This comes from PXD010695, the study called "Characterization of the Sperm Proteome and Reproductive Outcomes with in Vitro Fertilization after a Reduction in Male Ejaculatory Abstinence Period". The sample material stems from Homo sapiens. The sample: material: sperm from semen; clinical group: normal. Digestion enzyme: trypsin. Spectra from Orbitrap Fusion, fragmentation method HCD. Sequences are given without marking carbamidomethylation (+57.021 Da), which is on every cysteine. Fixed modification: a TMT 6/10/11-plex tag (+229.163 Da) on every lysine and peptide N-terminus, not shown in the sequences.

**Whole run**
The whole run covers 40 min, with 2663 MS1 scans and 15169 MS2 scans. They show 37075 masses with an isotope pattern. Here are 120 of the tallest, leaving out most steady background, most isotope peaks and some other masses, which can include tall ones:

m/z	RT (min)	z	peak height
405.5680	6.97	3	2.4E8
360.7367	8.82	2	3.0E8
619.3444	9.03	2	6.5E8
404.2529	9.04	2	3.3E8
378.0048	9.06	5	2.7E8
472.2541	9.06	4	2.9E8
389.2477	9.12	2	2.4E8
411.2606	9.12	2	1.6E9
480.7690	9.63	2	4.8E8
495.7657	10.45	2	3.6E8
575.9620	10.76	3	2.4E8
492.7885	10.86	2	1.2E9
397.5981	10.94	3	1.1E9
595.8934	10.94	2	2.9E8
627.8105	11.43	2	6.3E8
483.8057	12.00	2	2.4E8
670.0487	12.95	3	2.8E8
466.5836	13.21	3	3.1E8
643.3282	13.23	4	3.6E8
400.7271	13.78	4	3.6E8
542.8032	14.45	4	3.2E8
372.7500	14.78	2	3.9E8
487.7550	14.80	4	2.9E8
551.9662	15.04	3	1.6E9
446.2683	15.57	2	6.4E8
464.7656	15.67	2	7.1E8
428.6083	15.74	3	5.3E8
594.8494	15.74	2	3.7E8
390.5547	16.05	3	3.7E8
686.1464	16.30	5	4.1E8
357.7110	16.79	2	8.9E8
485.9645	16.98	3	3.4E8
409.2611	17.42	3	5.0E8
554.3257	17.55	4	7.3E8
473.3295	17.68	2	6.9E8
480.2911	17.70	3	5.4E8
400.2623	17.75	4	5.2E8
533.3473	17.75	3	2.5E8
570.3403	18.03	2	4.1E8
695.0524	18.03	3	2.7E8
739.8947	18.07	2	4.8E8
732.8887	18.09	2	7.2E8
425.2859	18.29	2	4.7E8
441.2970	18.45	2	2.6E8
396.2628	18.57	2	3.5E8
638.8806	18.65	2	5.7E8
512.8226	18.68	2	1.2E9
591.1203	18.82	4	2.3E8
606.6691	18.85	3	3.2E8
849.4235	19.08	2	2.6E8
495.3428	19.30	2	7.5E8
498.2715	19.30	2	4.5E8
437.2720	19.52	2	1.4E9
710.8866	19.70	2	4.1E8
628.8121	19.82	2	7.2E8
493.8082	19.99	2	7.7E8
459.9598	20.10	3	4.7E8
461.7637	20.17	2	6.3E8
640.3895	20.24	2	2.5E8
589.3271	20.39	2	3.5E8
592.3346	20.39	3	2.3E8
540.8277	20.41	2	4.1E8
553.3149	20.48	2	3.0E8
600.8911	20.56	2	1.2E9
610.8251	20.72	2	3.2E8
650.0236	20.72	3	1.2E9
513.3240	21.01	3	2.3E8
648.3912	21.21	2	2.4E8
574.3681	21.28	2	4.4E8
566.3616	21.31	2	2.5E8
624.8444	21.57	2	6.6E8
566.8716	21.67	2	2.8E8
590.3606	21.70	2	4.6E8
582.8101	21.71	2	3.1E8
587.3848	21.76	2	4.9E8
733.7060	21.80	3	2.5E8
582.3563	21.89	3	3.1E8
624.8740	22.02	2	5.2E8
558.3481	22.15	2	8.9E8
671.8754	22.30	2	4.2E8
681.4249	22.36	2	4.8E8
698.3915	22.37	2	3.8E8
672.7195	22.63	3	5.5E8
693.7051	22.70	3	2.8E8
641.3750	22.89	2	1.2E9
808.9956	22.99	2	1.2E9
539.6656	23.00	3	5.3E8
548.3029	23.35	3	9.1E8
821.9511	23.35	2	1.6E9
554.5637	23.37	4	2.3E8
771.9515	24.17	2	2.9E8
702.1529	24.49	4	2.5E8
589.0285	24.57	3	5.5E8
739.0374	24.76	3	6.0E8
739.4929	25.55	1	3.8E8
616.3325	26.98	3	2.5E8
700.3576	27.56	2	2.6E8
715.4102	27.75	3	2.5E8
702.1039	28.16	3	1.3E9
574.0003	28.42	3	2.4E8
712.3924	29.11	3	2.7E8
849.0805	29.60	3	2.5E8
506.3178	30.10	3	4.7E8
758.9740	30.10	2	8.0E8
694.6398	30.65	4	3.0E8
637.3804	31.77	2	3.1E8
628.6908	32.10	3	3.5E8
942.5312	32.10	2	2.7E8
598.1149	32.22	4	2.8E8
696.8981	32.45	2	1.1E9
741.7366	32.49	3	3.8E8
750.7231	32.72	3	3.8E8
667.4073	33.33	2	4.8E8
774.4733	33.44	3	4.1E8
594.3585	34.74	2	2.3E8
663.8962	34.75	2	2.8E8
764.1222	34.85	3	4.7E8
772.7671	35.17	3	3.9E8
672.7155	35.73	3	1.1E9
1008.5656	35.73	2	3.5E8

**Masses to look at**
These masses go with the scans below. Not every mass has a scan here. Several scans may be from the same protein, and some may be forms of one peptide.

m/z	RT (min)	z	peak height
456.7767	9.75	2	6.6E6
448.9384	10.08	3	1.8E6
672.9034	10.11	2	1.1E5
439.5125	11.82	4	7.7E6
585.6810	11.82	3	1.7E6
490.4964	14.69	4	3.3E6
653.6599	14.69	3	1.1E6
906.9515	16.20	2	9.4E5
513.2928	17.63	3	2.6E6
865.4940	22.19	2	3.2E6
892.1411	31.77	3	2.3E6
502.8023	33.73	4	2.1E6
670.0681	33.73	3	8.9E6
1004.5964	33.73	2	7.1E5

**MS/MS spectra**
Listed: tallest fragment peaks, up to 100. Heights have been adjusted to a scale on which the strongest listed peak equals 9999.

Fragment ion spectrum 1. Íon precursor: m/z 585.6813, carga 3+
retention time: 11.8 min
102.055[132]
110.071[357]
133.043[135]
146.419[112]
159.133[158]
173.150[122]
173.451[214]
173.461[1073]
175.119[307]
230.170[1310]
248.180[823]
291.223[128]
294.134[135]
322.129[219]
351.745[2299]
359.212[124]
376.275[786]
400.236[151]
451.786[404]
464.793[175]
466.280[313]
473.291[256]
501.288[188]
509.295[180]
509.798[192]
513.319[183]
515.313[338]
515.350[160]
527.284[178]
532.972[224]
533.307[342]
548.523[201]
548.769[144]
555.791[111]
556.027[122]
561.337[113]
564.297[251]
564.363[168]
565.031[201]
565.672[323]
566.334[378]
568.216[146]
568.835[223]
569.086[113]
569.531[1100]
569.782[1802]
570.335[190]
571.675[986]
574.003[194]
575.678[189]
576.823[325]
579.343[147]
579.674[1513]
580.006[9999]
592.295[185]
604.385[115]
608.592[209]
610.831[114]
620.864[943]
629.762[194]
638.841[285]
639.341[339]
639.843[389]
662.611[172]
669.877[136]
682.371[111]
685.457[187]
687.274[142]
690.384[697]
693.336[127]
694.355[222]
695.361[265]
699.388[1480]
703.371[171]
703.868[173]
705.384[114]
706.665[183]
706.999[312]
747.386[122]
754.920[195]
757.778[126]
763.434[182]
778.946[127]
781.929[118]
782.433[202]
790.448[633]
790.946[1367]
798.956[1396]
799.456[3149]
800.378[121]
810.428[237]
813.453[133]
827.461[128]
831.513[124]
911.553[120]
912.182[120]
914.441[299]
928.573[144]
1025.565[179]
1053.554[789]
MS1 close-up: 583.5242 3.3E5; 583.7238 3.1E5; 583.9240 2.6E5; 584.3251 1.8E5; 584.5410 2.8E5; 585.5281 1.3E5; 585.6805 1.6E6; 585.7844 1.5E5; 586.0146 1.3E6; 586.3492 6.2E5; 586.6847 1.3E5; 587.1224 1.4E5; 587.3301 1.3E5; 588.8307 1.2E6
Candidates: {"ERPSQPEGLRK": "99%"}
Ion assignments:
580.006,prec-NH3+++
351.745,y(4)++
579.674,prec-H2O+++
230.170,cleaved tag
620.864,y(9)++
1053.554,b(7)
376.275,y(1)
690.384,b(10)++
515.313,b(2)
466.280,y(10)+++
810.428,b(5)-NH3
685.457,y(4)-NH3
527.284,b(7)++
464.793,y(6)++
515.350,y(2)-NH3
928.573,y(6)
102.055,E immonium
827.461,b(5)
359.212,b(1)
911.553,y(6)-NH3
555.791,b(8)++
682.371,b(4)-NH3

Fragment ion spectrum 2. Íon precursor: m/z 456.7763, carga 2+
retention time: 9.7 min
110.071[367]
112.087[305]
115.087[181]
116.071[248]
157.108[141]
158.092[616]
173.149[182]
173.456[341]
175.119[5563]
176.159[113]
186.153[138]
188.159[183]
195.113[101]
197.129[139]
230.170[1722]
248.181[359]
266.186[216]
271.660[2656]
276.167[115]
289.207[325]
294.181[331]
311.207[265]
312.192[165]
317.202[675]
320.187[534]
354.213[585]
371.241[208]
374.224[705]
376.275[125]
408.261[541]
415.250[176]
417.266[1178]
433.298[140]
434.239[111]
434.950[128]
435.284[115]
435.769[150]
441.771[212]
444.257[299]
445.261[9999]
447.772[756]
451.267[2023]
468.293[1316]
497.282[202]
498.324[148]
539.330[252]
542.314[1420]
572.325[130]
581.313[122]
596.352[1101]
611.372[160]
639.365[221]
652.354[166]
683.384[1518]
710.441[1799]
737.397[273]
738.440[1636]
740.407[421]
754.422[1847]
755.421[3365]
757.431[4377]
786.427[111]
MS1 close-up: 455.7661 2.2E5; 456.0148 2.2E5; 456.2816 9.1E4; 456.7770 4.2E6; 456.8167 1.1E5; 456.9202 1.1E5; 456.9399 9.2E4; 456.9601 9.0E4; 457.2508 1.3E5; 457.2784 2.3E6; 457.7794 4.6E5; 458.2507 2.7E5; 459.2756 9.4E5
Candidates: {"SGAPPVR": "99%"}
Ion assignments:
445.261,b(3)
175.119,y(1)
451.267,y(4)-NH3
710.441,a(6)
230.170,cleaved tag
738.440,b(6)
542.314,b(4)
468.293,y(4)
417.266,a(3)
596.352,y(6)
447.772,prec-H2O++
374.224,b(2)
317.202,b(1)
158.092,y(1)-NH3
354.213,y(3)-NH3
294.181,internal PPV
289.207,a(1)
112.087,R-NH3 immonium
539.330,y(5)
639.365,b(5)
371.241,y(3)
611.372,a(5)
157.108,y(1)-H2O
197.129,internal PV
195.113,internal PP

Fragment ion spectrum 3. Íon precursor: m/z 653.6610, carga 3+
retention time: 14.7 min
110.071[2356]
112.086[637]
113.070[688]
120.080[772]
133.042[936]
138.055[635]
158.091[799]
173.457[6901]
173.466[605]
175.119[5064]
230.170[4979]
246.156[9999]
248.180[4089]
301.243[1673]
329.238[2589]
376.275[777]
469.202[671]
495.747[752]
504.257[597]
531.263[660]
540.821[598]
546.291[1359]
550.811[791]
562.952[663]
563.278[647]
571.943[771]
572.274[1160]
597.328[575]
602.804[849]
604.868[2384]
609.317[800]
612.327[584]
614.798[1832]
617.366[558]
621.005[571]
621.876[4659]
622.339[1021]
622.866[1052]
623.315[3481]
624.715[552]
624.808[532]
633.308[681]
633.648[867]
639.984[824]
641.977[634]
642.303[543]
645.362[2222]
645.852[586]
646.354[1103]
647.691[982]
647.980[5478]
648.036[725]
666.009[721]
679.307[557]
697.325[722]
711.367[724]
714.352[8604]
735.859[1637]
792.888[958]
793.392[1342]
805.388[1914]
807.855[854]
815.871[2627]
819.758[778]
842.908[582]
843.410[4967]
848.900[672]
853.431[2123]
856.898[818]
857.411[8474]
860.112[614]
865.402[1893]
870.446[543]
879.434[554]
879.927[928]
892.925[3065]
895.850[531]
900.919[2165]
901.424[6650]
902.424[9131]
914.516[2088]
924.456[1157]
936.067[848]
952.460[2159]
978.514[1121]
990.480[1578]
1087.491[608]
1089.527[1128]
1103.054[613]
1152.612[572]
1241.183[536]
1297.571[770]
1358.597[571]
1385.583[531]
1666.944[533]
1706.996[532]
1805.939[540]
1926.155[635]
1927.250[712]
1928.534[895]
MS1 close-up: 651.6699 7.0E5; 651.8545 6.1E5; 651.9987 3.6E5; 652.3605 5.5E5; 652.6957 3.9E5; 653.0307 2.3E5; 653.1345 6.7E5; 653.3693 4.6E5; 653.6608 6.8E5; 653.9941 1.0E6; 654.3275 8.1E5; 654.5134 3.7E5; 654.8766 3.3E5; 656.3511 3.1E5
Candidates: {"VCGVCFHRPQNEAR": "99%"}
Ion assignments:
246.156,y(2)
714.352,y(6)
857.411,b(12)++
647.980,prec-NH3+++
175.119,y(1)
230.170,cleaved tag
623.315,b(8)++
892.925,b(13)++
815.871,y(13)++
329.238,b(1)
110.071,H immonium
645.362,b(4)
952.460,b(6)
853.431,y(7)-NH3
805.388,b(5)
614.798,b(8)-NH3++
301.243,a(1)
735.859,b(10)++
990.480,y(8)-NH3
546.291,b(3)
793.392,b(11)++ 13C
924.456,a(6)
1089.527,b(7)
792.888,b(11)++
133.042,C(cam) immonium
158.091,y(1)-NH3
120.080,F immonium
1297.571,y(10)-NH3
495.747,y(8)-NH3++
697.325,y(6)-NH3
848.900,b(12)-NH3++
469.202,internal PQNE
112.086,R-NH3 immonium
504.257,y(8)++
617.366,a(4)
870.446,y(7)

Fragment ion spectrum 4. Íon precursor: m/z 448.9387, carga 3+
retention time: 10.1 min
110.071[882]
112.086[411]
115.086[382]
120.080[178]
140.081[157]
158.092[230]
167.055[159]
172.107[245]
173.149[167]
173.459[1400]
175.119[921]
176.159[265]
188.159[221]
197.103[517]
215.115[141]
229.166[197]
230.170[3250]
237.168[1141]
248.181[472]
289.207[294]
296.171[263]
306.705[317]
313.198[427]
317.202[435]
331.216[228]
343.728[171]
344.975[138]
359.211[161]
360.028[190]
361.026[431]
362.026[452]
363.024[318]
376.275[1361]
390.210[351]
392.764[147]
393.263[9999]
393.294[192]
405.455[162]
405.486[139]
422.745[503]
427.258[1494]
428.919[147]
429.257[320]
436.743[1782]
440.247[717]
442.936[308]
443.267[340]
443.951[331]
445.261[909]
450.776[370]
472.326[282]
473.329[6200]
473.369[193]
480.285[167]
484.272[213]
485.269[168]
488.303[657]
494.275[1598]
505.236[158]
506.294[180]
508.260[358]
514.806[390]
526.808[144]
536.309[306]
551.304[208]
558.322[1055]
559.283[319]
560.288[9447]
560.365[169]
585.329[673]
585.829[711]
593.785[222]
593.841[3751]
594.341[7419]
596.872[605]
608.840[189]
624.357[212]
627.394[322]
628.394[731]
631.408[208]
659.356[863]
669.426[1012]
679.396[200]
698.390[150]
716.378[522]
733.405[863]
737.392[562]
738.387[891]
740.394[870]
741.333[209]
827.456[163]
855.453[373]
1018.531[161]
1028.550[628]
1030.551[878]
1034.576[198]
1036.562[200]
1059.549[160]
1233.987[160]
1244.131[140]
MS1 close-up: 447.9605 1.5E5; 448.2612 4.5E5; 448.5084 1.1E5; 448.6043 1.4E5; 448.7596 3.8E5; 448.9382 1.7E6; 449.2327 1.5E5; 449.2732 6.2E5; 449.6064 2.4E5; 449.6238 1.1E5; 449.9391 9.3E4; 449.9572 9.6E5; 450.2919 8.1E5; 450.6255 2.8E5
Candidates: {"SQDVGRPK": "99%"}
Ion assignments:
393.263,y(5)++
560.288,b(3)
473.329,y(2)
230.170,cleaved tag
436.743,b(6)++
376.275,y(1)
237.168,y(2)++
669.426,y(4)-NH3
445.261,b(2)
659.356,b(4)
716.378,b(5)
317.202,b(1)
313.198,internal VGR
112.086,R-NH3 immonium
514.806,y(7)++
855.453,b(6)-NH3
450.776,y(6)++
443.267,prec-NH3+++
306.705,y(3)-NH3++
442.936,prec-H2O+++
289.207,a(1)
506.294,y(7)-NH3++
343.728,y(4)++
485.269,b(7)++

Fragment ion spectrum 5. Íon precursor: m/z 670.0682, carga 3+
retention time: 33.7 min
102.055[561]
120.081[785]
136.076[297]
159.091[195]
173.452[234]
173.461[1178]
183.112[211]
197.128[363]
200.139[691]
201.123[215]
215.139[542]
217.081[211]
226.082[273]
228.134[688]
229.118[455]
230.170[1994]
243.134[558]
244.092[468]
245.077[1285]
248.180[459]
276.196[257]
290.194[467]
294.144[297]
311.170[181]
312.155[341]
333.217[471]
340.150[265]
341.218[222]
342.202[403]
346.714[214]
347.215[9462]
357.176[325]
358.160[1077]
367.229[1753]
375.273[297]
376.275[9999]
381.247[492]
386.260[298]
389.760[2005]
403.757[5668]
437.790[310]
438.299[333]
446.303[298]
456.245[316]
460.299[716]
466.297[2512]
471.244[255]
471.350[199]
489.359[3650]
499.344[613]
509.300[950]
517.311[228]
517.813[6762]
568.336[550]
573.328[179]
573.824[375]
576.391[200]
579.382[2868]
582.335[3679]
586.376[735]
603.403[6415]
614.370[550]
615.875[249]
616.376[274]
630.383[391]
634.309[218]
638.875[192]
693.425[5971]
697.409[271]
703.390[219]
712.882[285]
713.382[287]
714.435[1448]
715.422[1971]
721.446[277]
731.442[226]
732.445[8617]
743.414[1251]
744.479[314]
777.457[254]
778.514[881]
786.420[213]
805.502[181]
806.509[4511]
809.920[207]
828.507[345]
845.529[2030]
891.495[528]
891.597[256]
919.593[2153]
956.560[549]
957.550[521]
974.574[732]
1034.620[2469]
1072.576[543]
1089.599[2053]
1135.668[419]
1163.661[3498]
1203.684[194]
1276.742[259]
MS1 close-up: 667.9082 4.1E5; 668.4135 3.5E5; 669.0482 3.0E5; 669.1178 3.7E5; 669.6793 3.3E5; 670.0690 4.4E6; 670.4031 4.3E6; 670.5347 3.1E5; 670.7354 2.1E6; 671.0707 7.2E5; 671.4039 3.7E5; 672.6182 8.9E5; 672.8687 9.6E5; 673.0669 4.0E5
Candidates: {"HVLNLLDEIENIK": "99%"}
Ion assignments:
376.275,y(1)
347.215,b(4)++
732.445,y(4)
517.813,b(7)++
603.403,y(3)
693.425,b(4)
403.757,b(5)++
806.509,b(5)
582.335,b(8)++
489.359,y(2)
1163.661,b(8)
579.382,b(3)
466.297,b(2)
1034.620,b(7)
919.593,b(6)
1089.599,y(7)
845.529,y(5)
230.170,cleaved tag
367.229,b(1)
714.435,y(4)-H2O
245.077,internal DE
358.160,internal LDE
509.300,b(7)-NH3++
778.514,a(5)
586.376,y(3)-NH3
974.574,y(6)
460.299,b(6)++
200.139,internal LN-CO
228.134,internal LN
102.055,E immonium
243.134,internal EI
956.560,y(6)-H2O
1072.576,y(7)-NH3
215.139,internal EI-CO
957.550,y(6)-NH3
244.092,internal EN
290.194,b(3)++
229.118,internal LD
1135.668,a(8)
342.202,internal LLD
573.824,b(8)-NH3++
828.507,y(5)-NH3
438.299,a(2)
357.176,internal IEN
456.245,internal NLLD
226.082,internal EN-H2O
340.150,internal LDE-H2O
1276.742,b(9)
891.597,a(6)
471.244,internal LLDE
341.218,internal LNL
201.123,internal LD-CO
217.081,internal DE-CO
471.350,y(2)-H2O
638.875,b(9)++
573.328,b(8)-H2O++

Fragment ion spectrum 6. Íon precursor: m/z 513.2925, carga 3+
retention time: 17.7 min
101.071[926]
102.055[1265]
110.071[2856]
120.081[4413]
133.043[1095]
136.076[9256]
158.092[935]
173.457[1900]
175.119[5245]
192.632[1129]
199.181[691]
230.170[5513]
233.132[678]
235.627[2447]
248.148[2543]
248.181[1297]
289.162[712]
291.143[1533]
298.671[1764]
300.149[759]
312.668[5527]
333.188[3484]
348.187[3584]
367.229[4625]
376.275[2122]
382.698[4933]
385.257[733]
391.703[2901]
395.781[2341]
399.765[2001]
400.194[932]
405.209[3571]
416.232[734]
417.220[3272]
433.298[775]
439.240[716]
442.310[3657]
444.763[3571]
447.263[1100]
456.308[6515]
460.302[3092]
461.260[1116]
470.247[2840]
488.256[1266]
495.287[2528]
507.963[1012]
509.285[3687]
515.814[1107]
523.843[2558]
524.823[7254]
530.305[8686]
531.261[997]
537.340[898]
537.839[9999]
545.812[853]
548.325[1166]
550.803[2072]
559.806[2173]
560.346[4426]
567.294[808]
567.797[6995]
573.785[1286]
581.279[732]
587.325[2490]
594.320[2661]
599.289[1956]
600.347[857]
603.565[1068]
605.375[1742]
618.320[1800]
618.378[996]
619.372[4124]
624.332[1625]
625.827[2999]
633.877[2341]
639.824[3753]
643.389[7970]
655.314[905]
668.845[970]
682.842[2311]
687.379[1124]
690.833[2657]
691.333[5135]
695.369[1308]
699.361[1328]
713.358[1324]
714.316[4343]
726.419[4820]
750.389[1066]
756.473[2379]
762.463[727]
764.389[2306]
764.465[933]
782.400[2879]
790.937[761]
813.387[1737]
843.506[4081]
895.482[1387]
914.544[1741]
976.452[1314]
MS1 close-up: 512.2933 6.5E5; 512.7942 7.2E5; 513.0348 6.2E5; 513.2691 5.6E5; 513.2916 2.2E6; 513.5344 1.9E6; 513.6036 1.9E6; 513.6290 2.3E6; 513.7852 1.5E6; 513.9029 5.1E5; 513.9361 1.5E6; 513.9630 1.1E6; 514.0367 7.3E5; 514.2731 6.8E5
Candidates: {"HQEASLLLQNR": "99%"}
Ion assignments:
530.305,y(4)
643.389,y(5)
312.668,b(3)++
230.170,cleaved tag
175.119,y(1)
382.698,b(5)-H2O++
367.229,b(1)
843.506,y(7)
348.187,b(4)++
417.220,y(3)
391.703,b(5)++
782.400,b(5)
110.071,H immonium
248.148,b(2)++
495.287,b(2)
756.473,y(6)
764.389,b(5)-H2O
914.544,y(8)
624.332,b(3)
895.482,b(6)
695.369,b(4)
102.055,E immonium
158.092,y(1)-NH3
400.194,y(3)-NH3
101.071,Q immonium
439.240,b(6)-H2O++
289.162,y(2)

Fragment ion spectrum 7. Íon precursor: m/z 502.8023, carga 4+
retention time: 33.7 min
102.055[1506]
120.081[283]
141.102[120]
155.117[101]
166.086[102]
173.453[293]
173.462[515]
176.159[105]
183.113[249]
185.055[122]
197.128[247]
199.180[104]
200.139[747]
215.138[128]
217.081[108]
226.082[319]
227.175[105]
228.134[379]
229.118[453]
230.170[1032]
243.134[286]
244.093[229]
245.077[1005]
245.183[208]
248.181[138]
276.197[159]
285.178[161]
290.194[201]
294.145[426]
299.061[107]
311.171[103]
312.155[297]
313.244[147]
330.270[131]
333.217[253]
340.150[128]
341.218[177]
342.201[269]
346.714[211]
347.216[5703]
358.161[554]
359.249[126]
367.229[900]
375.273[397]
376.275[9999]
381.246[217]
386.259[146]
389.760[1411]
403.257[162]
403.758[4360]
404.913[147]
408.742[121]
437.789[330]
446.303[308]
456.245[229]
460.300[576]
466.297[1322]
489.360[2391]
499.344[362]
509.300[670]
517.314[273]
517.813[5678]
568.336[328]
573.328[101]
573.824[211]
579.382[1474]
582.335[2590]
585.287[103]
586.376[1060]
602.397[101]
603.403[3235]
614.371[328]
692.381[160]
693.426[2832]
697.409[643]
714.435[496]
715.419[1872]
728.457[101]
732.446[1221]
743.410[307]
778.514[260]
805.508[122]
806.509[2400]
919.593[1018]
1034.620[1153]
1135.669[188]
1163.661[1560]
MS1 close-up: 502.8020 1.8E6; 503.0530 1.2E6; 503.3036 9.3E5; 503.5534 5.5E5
Same neutral mass as scan 5, at another charge and at about the same time. The peaks in common include that scan's b(7), b(7)++, b(8), b(8)++, y(1), y(2), y(3) and y(4).
Candidates: {"HVLNLLDEIENIK": "99%"}
Ion assignments:
376.275,y(1)
347.216,b(4)++
517.813,b(7)++
403.758,b(5)++
603.403,y(3)
693.426,b(4)
582.335,b(8)++
806.509,b(5)
489.360,y(2)
1163.661,b(8)
102.055,E immonium
579.382,b(3)
466.297,b(2)
732.446,y(4)
1034.620,b(7)
586.376,y(3)-NH3
230.170,cleaved tag
919.593,b(6)
245.077,internal DE
367.229,b(1)
200.139,internal LN-CO
509.300,b(7)-NH3++
460.300,b(6)++
358.161,internal LDE
714.435,y(4)-H2O
229.118,internal LD
228.134,internal LN
226.082,internal EN-H2O
243.134,internal EI
342.201,internal LLD
778.514,a(5)
456.245,internal NLLD
244.093,internal EN
573.824,b(8)-NH3++
245.183,y(2)++
290.194,b(3)++
1135.669,a(8)
341.218,internal LNL
340.150,internal LDE-H2O
215.138,internal EI-CO
359.249,y(1)-NH3
217.081,internal DE-CO
227.175,internal LL
199.180,internal LL-CO
573.328,b(8)-H2O++

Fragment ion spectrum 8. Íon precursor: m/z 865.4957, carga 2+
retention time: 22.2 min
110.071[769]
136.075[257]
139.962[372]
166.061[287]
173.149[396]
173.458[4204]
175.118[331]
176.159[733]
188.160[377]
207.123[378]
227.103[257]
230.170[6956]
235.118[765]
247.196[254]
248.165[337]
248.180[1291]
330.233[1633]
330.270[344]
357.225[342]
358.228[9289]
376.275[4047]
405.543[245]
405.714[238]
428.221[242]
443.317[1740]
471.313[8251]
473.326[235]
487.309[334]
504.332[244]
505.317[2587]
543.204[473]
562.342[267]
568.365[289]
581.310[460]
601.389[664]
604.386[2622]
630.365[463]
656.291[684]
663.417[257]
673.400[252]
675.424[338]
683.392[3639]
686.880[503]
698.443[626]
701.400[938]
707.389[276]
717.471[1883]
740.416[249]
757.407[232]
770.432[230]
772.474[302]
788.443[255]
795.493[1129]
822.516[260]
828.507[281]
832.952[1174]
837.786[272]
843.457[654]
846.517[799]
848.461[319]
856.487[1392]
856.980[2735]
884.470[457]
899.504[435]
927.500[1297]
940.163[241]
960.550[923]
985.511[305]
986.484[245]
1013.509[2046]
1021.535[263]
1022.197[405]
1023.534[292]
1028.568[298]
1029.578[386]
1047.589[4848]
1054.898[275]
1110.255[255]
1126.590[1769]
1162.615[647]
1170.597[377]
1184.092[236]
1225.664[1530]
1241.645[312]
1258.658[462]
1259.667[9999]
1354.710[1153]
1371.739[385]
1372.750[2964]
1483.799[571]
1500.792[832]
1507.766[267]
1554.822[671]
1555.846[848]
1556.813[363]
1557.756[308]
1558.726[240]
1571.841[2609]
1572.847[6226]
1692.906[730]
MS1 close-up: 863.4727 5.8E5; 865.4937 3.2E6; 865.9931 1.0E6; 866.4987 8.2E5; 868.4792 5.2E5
Candidates: {"QLPDSNEIVEK": "99%"}
Ion assignments:
1259.667,y(9)
358.228,b(1)
471.313,b(2)
230.170,cleaved tag
1047.589,y(7)
376.275,y(1)
683.392,b(4)
1372.750,y(10)
856.980,prec-NH3++
604.386,y(3)
505.317,y(2)
1013.509,b(7)
717.471,y(4)
1126.590,b(8)
443.317,a(2)
330.233,a(1)
1225.664,b(9)
856.487,prec-H2O++
1354.710,b(10)
960.550,y(6)
846.517,y(5)
656.291,internal PDSNEI
1162.615,y(8)
686.880,y(10)++
543.204,internal PDSNE
884.470,b(6)
1029.578,y(7)-H2O
487.309,y(2)-H2O
985.511,a(7)
568.365,b(3)
828.507,y(5)-H2O
770.432,b(5)
Apparently also in the isolation window: TTQFSCTLGEK/2 at m/z 865.46, with y(3) 562.342, y(4) 675.424, b(4) 707.389, y(7) 1023.534, y(8) 1170.597

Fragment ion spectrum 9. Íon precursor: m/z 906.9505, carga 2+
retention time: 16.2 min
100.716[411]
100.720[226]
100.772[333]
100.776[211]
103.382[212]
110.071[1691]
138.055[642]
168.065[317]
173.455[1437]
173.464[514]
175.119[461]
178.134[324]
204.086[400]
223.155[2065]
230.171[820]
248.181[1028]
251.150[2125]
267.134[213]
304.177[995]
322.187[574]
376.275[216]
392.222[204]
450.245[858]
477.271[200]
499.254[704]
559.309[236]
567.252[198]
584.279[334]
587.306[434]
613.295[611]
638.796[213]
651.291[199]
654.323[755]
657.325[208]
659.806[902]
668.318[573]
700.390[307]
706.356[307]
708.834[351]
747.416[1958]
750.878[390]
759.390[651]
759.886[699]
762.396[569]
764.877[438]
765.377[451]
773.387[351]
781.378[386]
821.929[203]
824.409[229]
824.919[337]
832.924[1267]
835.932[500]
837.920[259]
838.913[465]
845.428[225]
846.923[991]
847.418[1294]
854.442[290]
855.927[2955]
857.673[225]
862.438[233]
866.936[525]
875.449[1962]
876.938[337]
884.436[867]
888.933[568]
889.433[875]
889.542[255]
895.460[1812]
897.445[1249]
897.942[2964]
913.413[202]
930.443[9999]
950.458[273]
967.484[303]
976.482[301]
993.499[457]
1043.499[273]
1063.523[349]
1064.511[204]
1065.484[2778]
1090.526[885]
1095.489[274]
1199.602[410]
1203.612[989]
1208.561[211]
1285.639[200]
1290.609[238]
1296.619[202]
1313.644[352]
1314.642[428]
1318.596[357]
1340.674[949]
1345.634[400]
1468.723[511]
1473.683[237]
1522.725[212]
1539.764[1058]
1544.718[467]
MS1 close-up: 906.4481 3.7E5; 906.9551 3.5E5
Candidates: none found

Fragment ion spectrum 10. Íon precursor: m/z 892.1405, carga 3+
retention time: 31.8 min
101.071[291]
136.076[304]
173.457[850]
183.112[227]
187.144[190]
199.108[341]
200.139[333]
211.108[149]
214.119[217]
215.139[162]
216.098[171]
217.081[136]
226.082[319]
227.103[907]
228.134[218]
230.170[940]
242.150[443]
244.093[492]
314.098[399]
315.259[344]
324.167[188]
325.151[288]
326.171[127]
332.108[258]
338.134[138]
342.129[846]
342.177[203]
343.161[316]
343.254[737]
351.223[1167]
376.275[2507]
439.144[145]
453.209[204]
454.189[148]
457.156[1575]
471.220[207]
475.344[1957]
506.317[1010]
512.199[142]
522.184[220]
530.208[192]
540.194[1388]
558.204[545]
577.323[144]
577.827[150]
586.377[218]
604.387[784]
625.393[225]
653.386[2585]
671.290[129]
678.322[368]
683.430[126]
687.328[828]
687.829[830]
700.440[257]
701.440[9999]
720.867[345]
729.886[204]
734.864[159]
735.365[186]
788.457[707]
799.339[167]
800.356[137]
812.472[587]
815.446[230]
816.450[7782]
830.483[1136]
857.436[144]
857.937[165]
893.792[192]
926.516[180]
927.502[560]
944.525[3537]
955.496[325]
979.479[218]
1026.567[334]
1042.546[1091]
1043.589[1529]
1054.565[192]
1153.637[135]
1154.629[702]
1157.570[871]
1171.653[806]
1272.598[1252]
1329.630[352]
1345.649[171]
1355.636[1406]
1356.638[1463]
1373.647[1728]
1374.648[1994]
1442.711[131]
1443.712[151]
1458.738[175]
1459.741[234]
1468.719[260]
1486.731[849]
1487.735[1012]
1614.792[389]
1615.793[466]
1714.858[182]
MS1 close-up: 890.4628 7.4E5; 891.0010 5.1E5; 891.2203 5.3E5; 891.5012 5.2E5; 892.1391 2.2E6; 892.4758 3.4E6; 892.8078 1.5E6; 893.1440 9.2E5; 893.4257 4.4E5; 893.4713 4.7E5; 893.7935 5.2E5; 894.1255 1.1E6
Candidates: unknown

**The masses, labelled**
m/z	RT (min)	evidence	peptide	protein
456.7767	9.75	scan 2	SGAPPVR	NUP35
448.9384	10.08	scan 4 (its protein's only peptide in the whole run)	SQDVGRPK	UBA7 (rests on one peptide)
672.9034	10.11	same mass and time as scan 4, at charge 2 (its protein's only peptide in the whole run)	SQDVGRPK	UBA7 (rests on one peptide)
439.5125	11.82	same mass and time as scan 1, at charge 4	ERPSQPEGLRK	EIF4G1
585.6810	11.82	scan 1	ERPSQPEGLRK	EIF4G1
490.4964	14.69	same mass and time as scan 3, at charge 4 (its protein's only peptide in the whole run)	VCGVCFHRPQNEAR	SPATA31D3 (or a close relative) (rests on one peptide)
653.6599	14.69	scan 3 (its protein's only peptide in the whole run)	VCGVCFHRPQNEAR	SPATA31D3 (or a close relative) (rests on one peptide)
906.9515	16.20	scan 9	unassigned	-
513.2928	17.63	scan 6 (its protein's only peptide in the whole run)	HQEASLLLQNR	ATP8B3 (rests on one peptide)
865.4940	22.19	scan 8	QLPDSNEIVEK	PTGS2
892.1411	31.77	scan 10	unassigned	-
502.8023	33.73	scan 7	HVLNLLDEIENIK	EXOC4
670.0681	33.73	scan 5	HVLNLLDEIENIK	EXOC4
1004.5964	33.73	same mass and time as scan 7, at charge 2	HVLNLLDEIENIK	EXOC4